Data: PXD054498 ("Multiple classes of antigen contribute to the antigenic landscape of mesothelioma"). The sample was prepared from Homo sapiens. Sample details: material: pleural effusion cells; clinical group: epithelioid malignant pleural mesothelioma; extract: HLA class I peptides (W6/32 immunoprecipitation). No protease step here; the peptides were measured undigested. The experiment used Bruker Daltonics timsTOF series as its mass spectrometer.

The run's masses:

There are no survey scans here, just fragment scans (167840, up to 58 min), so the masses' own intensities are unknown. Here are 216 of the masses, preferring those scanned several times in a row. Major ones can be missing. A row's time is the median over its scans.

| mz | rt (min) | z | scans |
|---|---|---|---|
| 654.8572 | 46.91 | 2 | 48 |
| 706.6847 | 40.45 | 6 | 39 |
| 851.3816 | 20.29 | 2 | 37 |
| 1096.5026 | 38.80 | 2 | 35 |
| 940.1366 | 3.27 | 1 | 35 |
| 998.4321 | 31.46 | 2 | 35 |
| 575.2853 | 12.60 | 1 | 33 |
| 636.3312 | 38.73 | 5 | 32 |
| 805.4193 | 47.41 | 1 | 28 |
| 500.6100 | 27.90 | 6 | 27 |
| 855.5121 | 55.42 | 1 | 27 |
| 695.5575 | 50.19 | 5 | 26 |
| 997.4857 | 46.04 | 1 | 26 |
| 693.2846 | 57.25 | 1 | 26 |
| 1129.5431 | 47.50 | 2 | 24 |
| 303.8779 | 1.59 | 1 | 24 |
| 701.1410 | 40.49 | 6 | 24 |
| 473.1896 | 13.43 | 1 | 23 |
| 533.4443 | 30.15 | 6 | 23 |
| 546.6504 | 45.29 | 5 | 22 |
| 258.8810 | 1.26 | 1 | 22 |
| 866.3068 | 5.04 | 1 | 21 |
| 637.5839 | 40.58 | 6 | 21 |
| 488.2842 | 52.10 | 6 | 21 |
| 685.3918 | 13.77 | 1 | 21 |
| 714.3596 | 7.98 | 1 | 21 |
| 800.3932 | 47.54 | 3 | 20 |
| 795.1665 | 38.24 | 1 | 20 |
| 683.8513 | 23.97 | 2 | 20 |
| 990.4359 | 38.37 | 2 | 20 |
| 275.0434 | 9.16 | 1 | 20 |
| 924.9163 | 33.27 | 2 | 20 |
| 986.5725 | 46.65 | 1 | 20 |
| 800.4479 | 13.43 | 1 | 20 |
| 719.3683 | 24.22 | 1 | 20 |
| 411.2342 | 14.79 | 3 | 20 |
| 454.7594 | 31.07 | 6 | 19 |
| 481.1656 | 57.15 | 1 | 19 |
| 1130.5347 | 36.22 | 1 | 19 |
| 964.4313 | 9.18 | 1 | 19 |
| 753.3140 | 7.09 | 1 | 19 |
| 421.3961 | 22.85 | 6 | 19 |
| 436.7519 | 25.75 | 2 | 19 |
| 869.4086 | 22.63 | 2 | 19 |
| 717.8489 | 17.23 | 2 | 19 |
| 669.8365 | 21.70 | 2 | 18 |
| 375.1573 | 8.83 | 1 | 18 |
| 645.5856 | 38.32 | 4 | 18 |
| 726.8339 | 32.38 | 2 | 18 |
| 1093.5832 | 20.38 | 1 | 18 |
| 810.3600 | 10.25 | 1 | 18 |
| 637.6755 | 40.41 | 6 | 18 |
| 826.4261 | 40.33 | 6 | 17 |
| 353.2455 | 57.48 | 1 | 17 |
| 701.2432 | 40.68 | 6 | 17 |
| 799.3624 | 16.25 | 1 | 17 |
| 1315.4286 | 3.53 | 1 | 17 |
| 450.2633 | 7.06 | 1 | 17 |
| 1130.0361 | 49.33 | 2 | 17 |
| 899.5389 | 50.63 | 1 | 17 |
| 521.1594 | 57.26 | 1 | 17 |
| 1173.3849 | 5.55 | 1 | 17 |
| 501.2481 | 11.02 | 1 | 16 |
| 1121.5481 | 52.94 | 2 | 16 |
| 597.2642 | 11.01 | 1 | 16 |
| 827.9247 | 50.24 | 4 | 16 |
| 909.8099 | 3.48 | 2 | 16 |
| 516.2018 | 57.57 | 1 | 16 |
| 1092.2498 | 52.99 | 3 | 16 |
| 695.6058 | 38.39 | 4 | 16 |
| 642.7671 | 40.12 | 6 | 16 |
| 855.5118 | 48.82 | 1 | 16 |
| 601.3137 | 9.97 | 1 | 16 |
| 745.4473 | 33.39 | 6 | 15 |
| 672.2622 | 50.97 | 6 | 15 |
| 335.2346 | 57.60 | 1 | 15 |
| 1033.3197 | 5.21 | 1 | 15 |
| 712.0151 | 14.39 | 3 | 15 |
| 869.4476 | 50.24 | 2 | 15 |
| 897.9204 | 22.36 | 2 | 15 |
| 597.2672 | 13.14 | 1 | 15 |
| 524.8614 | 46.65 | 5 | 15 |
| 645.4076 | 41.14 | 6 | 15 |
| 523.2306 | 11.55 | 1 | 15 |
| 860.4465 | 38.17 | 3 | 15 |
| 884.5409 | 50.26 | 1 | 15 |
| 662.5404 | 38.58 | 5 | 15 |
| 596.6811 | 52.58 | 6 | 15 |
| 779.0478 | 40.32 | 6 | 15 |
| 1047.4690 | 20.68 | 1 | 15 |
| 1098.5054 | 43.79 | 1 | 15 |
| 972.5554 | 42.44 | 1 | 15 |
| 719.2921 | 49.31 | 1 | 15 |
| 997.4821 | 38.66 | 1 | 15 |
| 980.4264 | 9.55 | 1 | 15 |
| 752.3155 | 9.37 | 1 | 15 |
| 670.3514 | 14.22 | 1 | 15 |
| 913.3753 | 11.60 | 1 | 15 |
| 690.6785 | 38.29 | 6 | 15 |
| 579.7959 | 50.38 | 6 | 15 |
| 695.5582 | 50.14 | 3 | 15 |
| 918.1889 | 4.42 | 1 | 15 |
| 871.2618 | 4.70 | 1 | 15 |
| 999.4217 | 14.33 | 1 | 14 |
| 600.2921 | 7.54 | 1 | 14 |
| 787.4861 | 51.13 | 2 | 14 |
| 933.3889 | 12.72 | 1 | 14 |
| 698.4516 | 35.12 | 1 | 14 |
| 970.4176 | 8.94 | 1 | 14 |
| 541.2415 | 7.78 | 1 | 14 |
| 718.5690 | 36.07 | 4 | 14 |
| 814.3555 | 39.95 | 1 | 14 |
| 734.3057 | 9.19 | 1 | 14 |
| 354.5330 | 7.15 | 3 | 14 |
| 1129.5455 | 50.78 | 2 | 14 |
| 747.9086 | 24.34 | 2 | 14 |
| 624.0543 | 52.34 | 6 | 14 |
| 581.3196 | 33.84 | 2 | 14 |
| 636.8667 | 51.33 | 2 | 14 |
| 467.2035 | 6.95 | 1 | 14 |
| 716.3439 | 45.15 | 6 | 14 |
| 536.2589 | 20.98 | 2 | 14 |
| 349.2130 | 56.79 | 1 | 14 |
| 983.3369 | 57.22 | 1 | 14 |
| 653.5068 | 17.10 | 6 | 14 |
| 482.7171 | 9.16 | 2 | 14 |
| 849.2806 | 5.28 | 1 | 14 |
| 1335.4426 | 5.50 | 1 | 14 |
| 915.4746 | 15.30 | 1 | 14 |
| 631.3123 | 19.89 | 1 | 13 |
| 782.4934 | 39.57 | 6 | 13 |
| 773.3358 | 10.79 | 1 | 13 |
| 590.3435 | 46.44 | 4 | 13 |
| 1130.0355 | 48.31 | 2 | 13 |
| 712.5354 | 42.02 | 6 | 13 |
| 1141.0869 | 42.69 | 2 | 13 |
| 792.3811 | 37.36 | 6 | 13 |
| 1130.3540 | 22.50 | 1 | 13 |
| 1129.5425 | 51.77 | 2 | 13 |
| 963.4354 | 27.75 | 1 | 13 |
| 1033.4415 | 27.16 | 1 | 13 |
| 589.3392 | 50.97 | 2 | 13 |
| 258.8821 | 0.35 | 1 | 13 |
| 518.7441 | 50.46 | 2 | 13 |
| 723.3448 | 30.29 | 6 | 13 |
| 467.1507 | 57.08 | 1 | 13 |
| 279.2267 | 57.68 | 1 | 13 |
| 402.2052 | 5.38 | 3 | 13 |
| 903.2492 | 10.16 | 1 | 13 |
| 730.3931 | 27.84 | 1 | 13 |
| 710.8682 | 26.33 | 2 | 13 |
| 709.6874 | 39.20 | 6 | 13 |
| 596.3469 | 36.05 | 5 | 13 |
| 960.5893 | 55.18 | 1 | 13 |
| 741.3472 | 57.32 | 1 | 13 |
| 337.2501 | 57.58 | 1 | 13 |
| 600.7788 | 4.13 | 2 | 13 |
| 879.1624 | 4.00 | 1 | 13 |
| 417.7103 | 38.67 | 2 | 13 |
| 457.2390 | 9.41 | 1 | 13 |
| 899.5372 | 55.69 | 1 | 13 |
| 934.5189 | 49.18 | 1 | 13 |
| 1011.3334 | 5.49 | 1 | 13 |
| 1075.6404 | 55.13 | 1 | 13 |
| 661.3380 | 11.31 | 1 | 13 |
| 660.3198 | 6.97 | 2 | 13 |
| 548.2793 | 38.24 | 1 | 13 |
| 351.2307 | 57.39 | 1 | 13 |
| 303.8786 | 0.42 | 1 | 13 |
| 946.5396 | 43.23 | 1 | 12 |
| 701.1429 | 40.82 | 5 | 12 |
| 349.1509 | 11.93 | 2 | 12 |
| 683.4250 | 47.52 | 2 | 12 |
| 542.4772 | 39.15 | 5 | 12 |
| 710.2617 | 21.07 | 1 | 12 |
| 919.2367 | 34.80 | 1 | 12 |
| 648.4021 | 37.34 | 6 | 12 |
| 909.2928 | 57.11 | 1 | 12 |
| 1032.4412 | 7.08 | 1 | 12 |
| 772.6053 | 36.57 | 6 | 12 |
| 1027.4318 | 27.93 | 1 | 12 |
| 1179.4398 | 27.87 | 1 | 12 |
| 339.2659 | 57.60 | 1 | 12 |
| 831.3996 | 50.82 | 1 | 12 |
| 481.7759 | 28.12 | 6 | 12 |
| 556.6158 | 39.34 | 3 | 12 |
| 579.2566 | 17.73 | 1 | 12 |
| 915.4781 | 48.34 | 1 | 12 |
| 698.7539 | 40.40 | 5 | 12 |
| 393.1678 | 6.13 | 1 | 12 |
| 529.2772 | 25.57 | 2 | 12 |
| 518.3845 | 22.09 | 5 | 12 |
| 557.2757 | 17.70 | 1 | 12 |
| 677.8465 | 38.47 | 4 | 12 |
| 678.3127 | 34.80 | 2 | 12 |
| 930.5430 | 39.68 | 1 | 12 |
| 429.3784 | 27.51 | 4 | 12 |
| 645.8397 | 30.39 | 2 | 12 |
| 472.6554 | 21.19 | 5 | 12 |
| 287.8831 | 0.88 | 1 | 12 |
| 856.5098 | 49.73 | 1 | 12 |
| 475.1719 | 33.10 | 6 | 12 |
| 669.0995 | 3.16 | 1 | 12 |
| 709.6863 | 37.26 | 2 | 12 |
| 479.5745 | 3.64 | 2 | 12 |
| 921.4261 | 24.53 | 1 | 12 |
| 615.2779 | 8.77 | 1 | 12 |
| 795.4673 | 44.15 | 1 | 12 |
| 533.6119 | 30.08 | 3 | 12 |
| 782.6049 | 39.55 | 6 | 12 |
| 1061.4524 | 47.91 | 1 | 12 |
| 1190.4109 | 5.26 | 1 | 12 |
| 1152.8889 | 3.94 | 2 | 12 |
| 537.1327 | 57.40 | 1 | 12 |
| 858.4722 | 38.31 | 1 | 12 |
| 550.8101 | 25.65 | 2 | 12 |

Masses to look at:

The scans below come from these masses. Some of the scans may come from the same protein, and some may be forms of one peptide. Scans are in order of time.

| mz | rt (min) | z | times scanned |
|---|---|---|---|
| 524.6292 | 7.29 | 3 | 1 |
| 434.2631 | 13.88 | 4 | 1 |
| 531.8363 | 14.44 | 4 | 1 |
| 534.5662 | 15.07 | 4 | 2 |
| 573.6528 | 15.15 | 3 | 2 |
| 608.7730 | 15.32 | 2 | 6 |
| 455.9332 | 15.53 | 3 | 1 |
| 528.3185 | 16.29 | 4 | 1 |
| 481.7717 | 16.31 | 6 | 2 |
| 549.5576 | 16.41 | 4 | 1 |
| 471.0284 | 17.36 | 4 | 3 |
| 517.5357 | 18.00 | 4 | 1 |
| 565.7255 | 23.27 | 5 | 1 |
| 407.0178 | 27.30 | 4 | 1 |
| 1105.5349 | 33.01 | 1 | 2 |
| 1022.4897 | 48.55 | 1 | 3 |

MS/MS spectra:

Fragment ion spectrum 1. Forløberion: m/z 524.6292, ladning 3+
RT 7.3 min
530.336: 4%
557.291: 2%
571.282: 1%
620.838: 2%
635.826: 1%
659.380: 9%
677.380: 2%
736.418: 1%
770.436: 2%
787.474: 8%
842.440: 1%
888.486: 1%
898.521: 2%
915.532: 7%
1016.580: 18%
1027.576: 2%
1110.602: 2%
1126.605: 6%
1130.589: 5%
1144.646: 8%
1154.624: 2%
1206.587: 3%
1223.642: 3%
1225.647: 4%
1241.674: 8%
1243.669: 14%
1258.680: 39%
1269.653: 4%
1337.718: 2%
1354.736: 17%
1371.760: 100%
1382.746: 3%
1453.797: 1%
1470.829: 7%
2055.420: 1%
Proposed sequence: TVINQTQKENLRK
Match confidence: high, 99%
Source protein: Large ribosomal subunit protein uL29 (RPL35, P42766)
Ions assigned: 530.336 y4, 659.380 y5, 787.474 y6, 915.532 y7, 1016.580 y8, 1144.646 y9, 1258.680 y10, 1371.760 y11, 1470.829 y12, 620.838 y10-H2O²⁺, 1354.736 y11-NH3, 677.380 y11-H2O²⁺, 1453.797 y12-NH3

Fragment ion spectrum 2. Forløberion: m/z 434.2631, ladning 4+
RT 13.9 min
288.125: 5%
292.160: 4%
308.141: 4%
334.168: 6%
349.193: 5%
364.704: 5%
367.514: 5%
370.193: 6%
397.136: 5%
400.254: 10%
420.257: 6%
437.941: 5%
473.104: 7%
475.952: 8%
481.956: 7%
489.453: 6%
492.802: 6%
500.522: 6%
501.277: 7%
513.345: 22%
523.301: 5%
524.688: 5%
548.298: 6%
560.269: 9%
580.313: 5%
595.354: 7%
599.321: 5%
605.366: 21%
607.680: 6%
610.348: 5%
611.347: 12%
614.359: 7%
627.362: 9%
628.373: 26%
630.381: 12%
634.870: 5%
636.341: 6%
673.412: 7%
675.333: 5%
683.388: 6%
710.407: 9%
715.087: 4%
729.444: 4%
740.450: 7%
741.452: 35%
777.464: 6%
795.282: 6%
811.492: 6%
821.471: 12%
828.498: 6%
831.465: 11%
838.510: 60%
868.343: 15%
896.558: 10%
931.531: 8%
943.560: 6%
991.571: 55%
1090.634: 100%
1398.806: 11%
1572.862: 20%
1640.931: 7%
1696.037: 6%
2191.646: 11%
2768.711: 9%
Proposed sequence: YKGKKYKPLDLRPK
Match confidence: high, 99%
Source protein: Large ribosomal subunit protein uL29 (RPL35, P42766)
Ions assigned: 400.254 y3, 513.345 y4, 628.373 y5, 741.452 y6, 838.510 y7, 292.160 b2, 349.193 b3, 605.366 b5, 896.558 b7, 611.347 b10²⁺, 610.348 y5-H2O, 821.471 y7-NH3, 777.464 y13-NH3²⁺, 420.257 internal KKY, 595.354 internal PLDLR

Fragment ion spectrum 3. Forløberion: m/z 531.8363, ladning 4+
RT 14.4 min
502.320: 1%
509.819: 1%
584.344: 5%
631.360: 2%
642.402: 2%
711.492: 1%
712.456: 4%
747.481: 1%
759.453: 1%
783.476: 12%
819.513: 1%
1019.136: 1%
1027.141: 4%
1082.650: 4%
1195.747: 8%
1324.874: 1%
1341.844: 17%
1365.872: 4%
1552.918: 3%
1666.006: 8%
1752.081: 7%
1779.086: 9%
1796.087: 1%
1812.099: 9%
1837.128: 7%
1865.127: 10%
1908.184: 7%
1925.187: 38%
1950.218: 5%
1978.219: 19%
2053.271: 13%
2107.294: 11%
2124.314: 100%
Proposed sequence: AKIKARDLRGKKKEELLK
Match confidence: high, 99%
Source protein: Large ribosomal subunit protein uL29 (RPL35, P42766)
Ions assigned: 502.320 y4, 631.360 y5, 759.453 y6, 1341.844 y11, 1812.099 y15, 1925.187 y16, 642.402 y16³⁺, 2053.271 y17, 1027.141 y17²⁺, 783.476 b7, 1365.872 b12, 747.481 b13²⁺, 1865.127 b16, 1978.219 b17, 1666.006 y14-H2O, 1837.128 a16, 1950.218 a17, 2124.314 parent

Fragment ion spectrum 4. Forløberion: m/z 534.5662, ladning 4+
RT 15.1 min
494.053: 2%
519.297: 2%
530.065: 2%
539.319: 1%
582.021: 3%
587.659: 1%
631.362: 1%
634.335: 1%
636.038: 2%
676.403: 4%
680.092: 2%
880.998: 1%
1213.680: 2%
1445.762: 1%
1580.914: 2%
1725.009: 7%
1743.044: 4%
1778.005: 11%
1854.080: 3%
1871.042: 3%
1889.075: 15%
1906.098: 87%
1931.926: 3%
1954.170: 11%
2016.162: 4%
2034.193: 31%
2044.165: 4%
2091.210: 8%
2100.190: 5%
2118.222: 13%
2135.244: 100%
Proposed sequence: TKKQQRKERLYPLRKY
Match confidence: fairly high, 90%
Source protein: Large ribosomal subunit protein uL29 (RPL35, P42766)
Ions assigned: 676.403 y5, 1778.005 y13, 1906.098 y14, 636.038 y14³⁺, 2034.193 y15, 1954.170 b15, 880.998 y13-NH3²⁺, 1889.075 y14-NH3, 530.065 parent-H2O⁴⁺, 2135.244 parent

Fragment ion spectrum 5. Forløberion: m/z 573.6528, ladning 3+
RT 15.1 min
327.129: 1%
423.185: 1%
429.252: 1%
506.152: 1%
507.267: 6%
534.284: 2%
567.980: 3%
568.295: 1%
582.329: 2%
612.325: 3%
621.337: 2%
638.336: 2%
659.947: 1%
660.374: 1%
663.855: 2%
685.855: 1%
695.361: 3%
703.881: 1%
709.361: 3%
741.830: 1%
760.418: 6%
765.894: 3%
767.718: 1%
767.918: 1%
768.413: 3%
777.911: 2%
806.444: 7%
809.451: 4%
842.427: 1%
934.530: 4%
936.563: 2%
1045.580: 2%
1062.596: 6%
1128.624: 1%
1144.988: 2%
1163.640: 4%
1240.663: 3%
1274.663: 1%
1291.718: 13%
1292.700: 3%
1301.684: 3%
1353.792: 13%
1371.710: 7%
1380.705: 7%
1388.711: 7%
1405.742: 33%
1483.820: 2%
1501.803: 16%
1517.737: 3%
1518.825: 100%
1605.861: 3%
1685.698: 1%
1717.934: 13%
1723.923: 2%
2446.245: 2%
Relative to scan 1, this peptide measures about 147.07 Da heavier. Shifted by that mass: scan 1's y5 to 806.444 (y6 here), y6 to 934.530 (y7 here), y7 to 1062.596 (y8 here), y8 to 1163.640 (y9 here), y10 to 1405.742 (y11 here).
Proposed sequence: TVINQTQKENLRKF
Match confidence: high, 99%
Source protein: Large ribosomal subunit protein uL29 (RPL35, P42766)
Ions assigned: 806.444 y6, 934.530 y7, 1062.596 y8, 1163.640 y9, 582.329 y9²⁺, 1405.742 y11, 1518.825 y12, 809.451 y13²⁺, 660.374 y5-NH3, 1274.663 y10-NH3, 1388.711 y11-NH3, 1501.803 y12-NH3, 567.980 parent-NH3³⁺

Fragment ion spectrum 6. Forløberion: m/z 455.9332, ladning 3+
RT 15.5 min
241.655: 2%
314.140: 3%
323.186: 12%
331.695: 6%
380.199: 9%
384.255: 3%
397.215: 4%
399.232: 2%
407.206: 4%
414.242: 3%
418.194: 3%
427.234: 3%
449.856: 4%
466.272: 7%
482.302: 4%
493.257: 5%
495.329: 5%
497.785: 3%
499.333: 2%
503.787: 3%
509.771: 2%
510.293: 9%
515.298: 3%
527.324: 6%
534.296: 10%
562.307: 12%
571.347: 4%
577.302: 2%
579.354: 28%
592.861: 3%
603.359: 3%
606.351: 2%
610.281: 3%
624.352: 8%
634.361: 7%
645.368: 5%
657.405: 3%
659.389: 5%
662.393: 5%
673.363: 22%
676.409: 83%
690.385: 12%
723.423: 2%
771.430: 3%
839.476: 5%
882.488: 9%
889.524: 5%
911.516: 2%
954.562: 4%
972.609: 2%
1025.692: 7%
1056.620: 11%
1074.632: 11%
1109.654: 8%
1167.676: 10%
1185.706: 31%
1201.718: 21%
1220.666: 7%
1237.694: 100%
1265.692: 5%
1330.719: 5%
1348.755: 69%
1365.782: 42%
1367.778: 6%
Proposed sequence: KERLYPLRKY
Match confidence: high, 99%
Source protein: Large ribosomal subunit protein uL29 (RPL35, P42766)
Ions assigned: 466.272 y3, 579.354 y4, 676.409 y5, 839.476 y6, 1237.694 y9, 414.242 b3, 527.324 b4, 690.385 b5, 1056.620 b8, 592.861 b9²⁺, 1220.666 y9-NH3, 397.215 b3-NH3, 510.293 b4-NH3, 673.363 b5-NH3, 499.333 a4, 662.393 a5, 1365.782 parent, 399.232 internal ERL, 495.329 internal PLRK

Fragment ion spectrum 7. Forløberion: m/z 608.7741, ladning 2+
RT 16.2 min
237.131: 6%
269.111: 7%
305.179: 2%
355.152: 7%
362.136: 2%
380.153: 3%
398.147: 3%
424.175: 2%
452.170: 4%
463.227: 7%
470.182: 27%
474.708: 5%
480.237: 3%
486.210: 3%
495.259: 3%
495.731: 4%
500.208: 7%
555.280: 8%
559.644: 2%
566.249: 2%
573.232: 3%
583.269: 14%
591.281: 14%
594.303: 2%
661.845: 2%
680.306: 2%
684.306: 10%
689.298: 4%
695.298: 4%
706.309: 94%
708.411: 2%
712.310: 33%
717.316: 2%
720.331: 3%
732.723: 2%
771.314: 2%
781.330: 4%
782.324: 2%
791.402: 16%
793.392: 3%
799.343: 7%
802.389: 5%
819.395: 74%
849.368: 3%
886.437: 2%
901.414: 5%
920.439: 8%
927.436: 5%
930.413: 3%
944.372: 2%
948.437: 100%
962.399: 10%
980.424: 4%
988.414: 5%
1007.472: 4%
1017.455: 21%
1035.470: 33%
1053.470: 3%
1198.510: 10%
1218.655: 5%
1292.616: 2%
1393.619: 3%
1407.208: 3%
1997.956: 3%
Proposed sequence: HVPEQDIESY
Match confidence: high, 99%
Source protein: Ras-responsive element-binding protein 1 (RREB1, Q92766)
Ions assigned: 269.111 y2, 398.147 y3, 980.424 y8, 237.131 b2, 463.227 b4, 591.281 b5, 706.309 b6, 819.395 b7, 948.437 b8, 474.708 b8²⁺, 1035.470 b9, 380.153 y3-H2O, 962.399 y8-H2O, 689.298 b6-NH3, 930.413 b8-H2O, 1017.455 b9-H2O, 791.402 a7, 920.439 a8, 1007.472 a9, 470.182 internal PEQD, 486.210 internal EQDI, 583.269 internal PEQDI, 712.310 internal PEQDIE

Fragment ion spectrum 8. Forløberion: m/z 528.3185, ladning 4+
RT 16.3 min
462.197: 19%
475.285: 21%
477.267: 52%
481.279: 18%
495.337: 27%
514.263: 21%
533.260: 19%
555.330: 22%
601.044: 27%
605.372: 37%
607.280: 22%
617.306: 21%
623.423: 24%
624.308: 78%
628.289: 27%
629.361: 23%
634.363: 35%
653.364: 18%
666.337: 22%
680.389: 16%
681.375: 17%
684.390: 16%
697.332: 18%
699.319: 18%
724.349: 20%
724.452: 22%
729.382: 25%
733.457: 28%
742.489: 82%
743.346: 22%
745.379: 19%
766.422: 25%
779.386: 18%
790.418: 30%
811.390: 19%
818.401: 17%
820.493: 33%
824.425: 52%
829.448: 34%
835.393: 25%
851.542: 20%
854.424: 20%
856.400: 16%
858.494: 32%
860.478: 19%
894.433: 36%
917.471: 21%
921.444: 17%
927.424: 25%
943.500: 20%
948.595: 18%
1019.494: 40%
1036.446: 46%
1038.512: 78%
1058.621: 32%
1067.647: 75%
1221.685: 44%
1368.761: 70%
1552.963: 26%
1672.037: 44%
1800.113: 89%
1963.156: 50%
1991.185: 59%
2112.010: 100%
Proposed sequence: FYKGKKYKPLDLRPKKT
Match confidence: fairly high, 90%
Source protein: Large ribosomal subunit protein uL29 (RPL35, P42766)
Ions assigned: 742.489 y6, 1067.647 y9, 1800.113 y15, 1368.761 b11, 1991.185 b16, 495.337 internal LRPK

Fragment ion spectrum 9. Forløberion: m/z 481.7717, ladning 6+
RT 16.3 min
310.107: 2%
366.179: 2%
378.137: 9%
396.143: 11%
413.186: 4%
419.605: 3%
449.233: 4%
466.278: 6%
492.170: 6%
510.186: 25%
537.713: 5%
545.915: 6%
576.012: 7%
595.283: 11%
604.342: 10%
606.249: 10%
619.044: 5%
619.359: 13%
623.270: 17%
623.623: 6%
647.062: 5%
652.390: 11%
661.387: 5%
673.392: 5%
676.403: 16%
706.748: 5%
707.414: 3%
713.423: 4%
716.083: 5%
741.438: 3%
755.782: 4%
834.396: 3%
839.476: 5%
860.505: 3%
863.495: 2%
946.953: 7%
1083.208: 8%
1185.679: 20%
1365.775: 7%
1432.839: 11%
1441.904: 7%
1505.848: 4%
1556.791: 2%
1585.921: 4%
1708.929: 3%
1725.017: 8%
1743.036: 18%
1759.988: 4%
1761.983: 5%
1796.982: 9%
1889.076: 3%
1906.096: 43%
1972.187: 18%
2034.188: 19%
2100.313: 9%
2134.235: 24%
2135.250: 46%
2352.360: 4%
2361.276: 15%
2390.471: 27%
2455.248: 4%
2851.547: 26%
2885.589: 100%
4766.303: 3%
Relative to scan 4, this peptide measures about 750.35 Da heavier. The peaks in common include scan 4's y5, y14 and y15.
Proposed sequence: HEENLKTKKQQRKERLYPLRKY
Match confidence: high, 99%
Source protein: Large ribosomal subunit protein uL29 (RPL35, P42766)
Ions assigned: 466.278 y3, 676.403 y5, 839.476 y6, 619.359 y9²⁺, 1365.775 y10, 1906.096 y14, 2034.188 y15, 2135.250 y16, 396.143 b3, 510.186 b4, 623.270 b5, 449.233 y3-NH3, 1889.076 y14-NH3, 378.137 b3-H2O, 492.170 b4-H2O, 606.249 b5-NH3, 834.396 b7-H2O, 1759.988 b14-H2O, 595.283 a5, 2885.589 parent

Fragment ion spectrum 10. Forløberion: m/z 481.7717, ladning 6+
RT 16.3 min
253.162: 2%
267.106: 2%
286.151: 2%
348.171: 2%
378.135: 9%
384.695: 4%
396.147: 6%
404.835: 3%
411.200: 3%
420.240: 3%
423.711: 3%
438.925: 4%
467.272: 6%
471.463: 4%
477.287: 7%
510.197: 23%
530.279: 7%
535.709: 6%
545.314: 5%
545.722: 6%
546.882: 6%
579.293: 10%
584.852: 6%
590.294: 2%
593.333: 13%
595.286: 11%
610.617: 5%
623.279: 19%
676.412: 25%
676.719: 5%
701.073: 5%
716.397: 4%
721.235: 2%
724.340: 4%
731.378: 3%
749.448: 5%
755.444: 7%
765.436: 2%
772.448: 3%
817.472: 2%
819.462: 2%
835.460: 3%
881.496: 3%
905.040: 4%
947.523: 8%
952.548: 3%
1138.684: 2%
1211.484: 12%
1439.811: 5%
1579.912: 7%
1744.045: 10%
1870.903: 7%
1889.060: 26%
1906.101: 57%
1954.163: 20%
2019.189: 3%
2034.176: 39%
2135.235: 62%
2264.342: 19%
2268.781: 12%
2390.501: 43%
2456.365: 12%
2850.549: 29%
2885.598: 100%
Same precursor as scan 9 and at about the same time. Recurring here: scan 9's b3, b4, b5, y5, y14, y15 and y16.
Proposed sequence: HEENLKTKKQQRKERLYPLRKY
Match confidence: high, 99%
Source protein: Large ribosomal subunit protein uL29 (RPL35, P42766)
Ions assigned: 676.412 y5, 420.240 y6²⁺, 952.548 y7, 1906.101 y14, 2034.176 y15, 2135.235 y16, 267.106 b2, 396.147 b3, 510.197 b4, 623.279 b5, 593.333 b14³⁺, 1889.060 y14-NH3, 378.135 b3-H2O, 595.286 a5, 2885.598 parent

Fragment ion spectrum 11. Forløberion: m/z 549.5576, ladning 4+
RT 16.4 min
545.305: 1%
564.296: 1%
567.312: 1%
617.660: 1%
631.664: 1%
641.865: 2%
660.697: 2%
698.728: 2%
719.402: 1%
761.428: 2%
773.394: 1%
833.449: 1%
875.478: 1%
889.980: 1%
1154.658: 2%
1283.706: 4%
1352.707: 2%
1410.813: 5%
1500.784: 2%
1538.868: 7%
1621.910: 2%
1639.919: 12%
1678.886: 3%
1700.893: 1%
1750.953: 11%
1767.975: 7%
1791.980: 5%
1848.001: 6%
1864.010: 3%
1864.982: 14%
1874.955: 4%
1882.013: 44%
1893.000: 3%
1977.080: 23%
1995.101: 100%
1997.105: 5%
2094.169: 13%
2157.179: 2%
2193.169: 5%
Against scan 5, this peptide measures about 476.26 Da heavier. Shifted by that mass: that scan's y7 to 1410.813 (y11 here), y8 to 1538.868 (y12 here), y9 to 1639.919 (y13 here), y11 to 1882.013 (y15 here), y12 to 1995.101 (y16 here).
Proposed sequence: TVINQTQKENLRKFYKGK
Match confidence: high, 99%
Source protein: Large ribosomal subunit protein uL29 (RPL35, P42766)
Ions assigned: 641.865 y10²⁺, 1410.813 y11, 1538.868 y12, 1639.919 y13, 1767.975 y14, 1882.013 y15, 1995.101 y16, 2094.169 y17, 698.728 y17³⁺, 1864.010 b15, 761.428 y12-NH3²⁺, 1621.910 y13-H2O, 1750.953 y14-NH3, 875.478 y14-H2O²⁺, 1864.982 y15-NH3, 1977.080 y16-H2O, 545.305 parent-NH3⁴⁺

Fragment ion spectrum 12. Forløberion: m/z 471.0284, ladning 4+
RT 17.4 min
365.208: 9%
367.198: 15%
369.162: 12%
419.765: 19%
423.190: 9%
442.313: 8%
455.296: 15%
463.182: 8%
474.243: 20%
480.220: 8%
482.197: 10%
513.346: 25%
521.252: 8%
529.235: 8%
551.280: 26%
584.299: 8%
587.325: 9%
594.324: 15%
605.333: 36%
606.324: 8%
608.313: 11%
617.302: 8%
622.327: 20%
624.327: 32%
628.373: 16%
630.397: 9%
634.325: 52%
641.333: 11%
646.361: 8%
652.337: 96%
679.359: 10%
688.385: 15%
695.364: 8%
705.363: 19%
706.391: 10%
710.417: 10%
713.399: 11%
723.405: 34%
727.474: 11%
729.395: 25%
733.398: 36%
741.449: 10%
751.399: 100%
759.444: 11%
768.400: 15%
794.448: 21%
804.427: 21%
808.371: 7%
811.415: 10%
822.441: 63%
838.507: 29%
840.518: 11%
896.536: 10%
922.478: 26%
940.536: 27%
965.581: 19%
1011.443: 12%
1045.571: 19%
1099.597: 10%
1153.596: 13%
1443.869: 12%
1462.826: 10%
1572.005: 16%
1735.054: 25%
Against scan 2, this peptide measures about 147.06 Da heavier. The peaks in common include scan 2's y4, y5, y6 and y7.
Proposed sequence: FYKGKKYKPLDLRPK
Match confidence: fairly high, 90%
Source protein: Large ribosomal subunit protein uL29 (RPL35, P42766)
Ions assigned: 513.346 y4, 628.373 y5, 741.449 y6, 838.507 y7, 419.765 y7²⁺, 624.327 b5, 1735.054 b14, 713.399 y12-NH3²⁺, 606.324 b5-H2O

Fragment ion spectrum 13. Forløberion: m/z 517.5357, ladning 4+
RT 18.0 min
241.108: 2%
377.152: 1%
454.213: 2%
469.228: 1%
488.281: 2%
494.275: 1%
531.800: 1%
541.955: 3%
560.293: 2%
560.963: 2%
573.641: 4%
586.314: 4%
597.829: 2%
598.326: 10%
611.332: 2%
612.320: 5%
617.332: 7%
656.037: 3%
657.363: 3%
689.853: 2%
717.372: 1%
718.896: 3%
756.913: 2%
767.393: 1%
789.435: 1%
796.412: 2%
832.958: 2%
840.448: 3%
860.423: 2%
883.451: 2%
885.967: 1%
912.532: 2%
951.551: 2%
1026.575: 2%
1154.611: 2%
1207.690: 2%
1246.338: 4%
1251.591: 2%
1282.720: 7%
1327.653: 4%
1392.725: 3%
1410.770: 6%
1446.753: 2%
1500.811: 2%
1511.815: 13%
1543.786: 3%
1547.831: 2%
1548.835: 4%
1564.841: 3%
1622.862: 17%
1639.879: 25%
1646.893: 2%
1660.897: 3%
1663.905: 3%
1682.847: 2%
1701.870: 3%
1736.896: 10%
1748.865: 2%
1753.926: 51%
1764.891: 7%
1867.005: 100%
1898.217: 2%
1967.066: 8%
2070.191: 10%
Against scan 11, the neutral mass is about 128.09 Da lighter. Moved by the same mass: that scan's y11 to 1282.720 (y10 here), y12 to 1410.770 (y11 here), y13 to 1511.815 (y12 here), y14 to 1639.879 (y13 here), y15 to 1753.926 (y14 here).
Proposed sequence: TVINQTQKENLRKFYKG
Match confidence: high, 99%
Source protein: Large ribosomal subunit protein uL29 (RPL35, P42766)
Ions assigned: 1154.611 y9, 1282.720 y10, 1410.770 y11, 1511.815 y12, 1639.879 y13, 1753.926 y14, 1867.005 y15, 656.037 y16³⁺, 657.363 b6, 1622.862 y13-NH3, 1736.896 y14-NH3, 767.393 b7-H2O

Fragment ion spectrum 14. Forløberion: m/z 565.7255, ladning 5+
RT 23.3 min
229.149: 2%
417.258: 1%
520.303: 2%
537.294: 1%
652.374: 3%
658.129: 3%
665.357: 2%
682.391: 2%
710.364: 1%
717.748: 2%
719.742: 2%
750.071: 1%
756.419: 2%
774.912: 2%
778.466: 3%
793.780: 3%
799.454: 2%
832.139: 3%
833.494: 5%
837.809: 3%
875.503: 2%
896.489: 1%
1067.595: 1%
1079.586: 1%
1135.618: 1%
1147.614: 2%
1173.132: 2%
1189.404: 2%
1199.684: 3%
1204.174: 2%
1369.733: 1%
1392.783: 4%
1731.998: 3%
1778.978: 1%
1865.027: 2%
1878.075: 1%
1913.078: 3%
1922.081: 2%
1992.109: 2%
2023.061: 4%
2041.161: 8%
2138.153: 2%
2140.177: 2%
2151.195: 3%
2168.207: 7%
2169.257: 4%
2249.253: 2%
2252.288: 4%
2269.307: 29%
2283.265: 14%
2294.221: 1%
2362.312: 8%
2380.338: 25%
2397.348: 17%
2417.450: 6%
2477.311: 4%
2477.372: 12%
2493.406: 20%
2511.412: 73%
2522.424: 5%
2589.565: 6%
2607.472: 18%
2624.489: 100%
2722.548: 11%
Against scan 11, this peptide measures about 629.39 Da heavier. Moved by the same mass: that scan's y13 to 2269.307 (y18 here), y14 to 2397.348 (y19 here), y15 to 2511.412 (y20 here), y16 to 2624.489 (y21 here).
Proposed sequence: TVINQTQKENLRKFYKGKKYKPL
Match confidence: fairly high, 90%
Source protein: Large ribosomal subunit protein uL29 (RPL35, P42766)
Ions assigned: 229.149 y2, 520.303 y4, 833.494 y7, 417.258 y7²⁺, 778.466 y12²⁺, 2168.207 y17, 2269.307 y18, 2397.348 y19, 2511.412 y20, 837.809 y20³⁺, 2624.489 y21, 875.503 y21³⁺, 1992.109 b16, 2151.195 y17-NH3, 2252.288 y18-NH3, 2380.338 y19-NH3, 2493.406 y20-H2O, 2607.472 y21-NH3, 896.489 b8-NH3

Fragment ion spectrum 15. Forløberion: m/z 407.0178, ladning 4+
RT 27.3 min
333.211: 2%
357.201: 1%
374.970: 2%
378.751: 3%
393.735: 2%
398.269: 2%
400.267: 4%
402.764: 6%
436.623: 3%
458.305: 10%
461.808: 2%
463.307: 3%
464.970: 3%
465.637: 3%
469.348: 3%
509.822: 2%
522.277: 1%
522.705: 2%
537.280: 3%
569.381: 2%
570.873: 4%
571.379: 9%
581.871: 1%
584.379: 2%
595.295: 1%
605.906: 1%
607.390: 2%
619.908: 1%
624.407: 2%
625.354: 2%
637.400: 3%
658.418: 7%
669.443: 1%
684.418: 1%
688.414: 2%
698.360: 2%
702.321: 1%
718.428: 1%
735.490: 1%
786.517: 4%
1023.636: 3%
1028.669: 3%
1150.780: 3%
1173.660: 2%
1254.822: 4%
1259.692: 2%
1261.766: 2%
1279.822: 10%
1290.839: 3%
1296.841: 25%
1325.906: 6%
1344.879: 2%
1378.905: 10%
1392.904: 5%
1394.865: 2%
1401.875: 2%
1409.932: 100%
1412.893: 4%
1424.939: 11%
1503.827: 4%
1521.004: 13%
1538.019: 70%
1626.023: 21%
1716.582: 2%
Proposed sequence: SKIRVVRKSIARVL
Match confidence: high, 99%
Source protein: Large ribosomal subunit protein uL29 (RPL35, P42766)
Ions assigned: 458.305 y4, 571.379 y5, 658.418 y6, 786.517 y7, 570.873 y10²⁺, 1296.841 y11, 1409.932 y12, 1538.019 y13, 584.379 b5, 619.908 b11²⁺, 1394.865 b12, 465.637 b12³⁺, 463.307 y8-NH3²⁺, 1279.822 y11-NH3, 1392.904 y12-NH3, 1521.004 y13-NH3, 402.764 parent-NH3⁴⁺

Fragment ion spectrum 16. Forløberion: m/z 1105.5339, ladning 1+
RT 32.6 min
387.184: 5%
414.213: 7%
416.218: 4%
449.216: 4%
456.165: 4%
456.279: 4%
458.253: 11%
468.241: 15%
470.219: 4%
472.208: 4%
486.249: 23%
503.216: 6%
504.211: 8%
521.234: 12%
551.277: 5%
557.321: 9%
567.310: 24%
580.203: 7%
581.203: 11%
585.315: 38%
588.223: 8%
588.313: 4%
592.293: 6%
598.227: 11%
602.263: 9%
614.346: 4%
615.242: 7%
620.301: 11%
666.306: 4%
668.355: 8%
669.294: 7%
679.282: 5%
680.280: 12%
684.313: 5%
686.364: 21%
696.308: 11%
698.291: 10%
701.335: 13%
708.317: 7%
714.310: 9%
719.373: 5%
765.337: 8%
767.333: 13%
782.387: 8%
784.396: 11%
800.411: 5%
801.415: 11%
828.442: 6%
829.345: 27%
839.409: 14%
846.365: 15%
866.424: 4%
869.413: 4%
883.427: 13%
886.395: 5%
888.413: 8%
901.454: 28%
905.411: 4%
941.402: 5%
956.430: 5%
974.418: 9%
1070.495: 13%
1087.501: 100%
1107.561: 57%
Proposed sequence: TVGEVVTNTW
Match confidence: fairly high, 90%
Source protein: DNA topoisomerase 2-binding protein 1 (TOPBP1, Q92547)
Ions assigned: 521.234 y4, 620.301 y5, 719.373 y6, 905.411 y8, 387.184 b4, 486.249 b5, 585.315 b6, 686.364 b7, 800.411 b8, 901.454 b9, 503.216 y4-H2O, 701.335 y6-H2O, 888.413 y8-NH3, 468.241 b5-H2O, 567.310 b6-H2O, 668.355 b7-H2O, 782.387 b8-H2O, 883.427 b9-H2O, 458.253 a5, 557.321 a6, 1087.501 parent-H2O

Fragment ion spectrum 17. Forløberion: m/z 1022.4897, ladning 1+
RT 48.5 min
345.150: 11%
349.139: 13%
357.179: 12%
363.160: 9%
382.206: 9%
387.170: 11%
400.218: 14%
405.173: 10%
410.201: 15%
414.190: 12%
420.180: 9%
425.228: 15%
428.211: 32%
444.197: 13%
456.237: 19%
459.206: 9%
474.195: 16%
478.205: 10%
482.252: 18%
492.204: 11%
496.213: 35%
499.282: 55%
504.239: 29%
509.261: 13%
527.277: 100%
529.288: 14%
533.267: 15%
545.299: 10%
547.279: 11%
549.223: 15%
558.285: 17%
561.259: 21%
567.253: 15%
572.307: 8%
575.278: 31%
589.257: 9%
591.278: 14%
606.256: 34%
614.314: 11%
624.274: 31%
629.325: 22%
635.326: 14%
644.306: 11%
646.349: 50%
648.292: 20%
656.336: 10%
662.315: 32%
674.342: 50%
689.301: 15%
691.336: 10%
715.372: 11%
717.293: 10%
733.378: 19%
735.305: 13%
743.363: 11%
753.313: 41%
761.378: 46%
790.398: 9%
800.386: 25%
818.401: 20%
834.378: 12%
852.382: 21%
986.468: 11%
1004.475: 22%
Proposed sequence: GIVEGAFSGW
Match confidence: high, 99%
Source protein: DNA topoisomerase 2-binding protein 1 (TOPBP1, Q92547)
Ions assigned: 349.139 y3, 496.213 y4, 567.253 y5, 624.274 y6, 753.313 y7, 852.382 y8, 456.237 b5, 527.277 b6, 674.342 b7, 761.378 b8, 818.401 b9, 478.205 y4-H2O, 606.256 y6-H2O, 735.305 y7-H2O, 834.378 y8-H2O, 509.261 b6-H2O, 656.336 b7-H2O, 743.363 b8-H2O, 800.386 b9-H2O, 499.282 a6, 646.349 a7, 733.378 a8, 790.398 a9, 1004.475 parent-H2O, 357.179 internal VEGA, 363.160 internal GAFS, 405.173 internal EGAF

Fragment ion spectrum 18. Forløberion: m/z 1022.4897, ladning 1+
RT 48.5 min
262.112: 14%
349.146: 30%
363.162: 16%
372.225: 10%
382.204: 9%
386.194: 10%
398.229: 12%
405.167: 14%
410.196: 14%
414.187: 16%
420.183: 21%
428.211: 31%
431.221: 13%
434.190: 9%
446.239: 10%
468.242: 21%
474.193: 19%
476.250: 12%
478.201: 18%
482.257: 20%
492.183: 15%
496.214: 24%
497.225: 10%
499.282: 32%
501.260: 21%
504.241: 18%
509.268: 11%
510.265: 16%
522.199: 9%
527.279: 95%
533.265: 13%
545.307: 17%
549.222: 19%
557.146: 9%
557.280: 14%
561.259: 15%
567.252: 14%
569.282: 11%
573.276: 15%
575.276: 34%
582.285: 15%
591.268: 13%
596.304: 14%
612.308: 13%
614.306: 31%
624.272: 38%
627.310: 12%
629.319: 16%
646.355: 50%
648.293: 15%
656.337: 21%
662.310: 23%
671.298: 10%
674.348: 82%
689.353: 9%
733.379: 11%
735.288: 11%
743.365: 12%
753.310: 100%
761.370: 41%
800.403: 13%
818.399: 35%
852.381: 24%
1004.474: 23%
The same precursor as scan 17 and at about the same time. The peaks in common include scan 17's b8, b9, y3, y4, y5, y6, y7 and y8.
Proposed sequence: GIVEGAFSGW
Match confidence: high, 99%
Source protein: DNA topoisomerase 2-binding protein 1 (TOPBP1, Q92547)
Ions assigned: 262.112 y2, 349.146 y3, 496.214 y4, 567.252 y5, 624.272 y6, 753.310 y7, 852.381 y8, 527.279 b6, 674.348 b7, 761.370 b8, 818.399 b9, 478.201 y4-H2O, 509.268 b6-H2O, 656.337 b7-H2O, 743.365 b8-H2O, 499.282 a6, 646.355 a7, 733.379 a8, 1004.474 parent-H2O, 363.162 internal GAFS, 405.167 internal EGAF, 497.225 y4 13C

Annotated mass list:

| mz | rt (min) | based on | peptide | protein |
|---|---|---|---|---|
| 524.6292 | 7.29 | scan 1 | TVINQTQKENLRK | RPL35 |
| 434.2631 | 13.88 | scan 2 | YKGKKYKPLDLRPK | RPL35 |
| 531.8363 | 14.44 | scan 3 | AKIKARDLRGKKKEELLK | RPL35 |
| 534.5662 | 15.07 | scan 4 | TKKQQRKERLYPLRKY | RPL35 |
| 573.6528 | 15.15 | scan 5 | TVINQTQKENLRKF | RPL35 |
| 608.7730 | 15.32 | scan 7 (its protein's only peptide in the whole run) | HVPEQDIESY | RREB1 (rests on one peptide) |
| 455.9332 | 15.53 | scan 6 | KERLYPLRKY | RPL35 |
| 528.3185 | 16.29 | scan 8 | FYKGKKYKPLDLRPKKT | RPL35 |
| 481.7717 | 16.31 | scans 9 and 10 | HEENLKTKKQQRKERLYPLRKY | RPL35 |
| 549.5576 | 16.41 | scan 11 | TVINQTQKENLRKFYKGK | RPL35 |
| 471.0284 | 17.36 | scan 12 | FYKGKKYKPLDLRPK | RPL35 |
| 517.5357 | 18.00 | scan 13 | TVINQTQKENLRKFYKG | RPL35 |
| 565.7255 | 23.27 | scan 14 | TVINQTQKENLRKFYKGKKYKPL | RPL35 |
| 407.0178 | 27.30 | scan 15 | SKIRVVRKSIARVL | RPL35 |
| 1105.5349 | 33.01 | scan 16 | TVGEVVTNTW | TOPBP1 |
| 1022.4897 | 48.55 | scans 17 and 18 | GIVEGAFSGW | TOPBP1 |

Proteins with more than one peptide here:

- Scans 1, 2, 3, 4, 5, 6, 8, 9, 10, 11, 12, 13, 14 and 15: 13 peptides of Large ribosomal subunit protein uL29 (RPL35, P42766). These scans cover residues 2-19, 45-88 and 98-119 of its 123 residues.
- Scans 16, 17 and 18: 2 peptides of DNA topoisomerase 2-binding protein 1 (TOPBP1, Q92547). These scans cover residues 606-615 and 1388-1397 of its 1522 residues.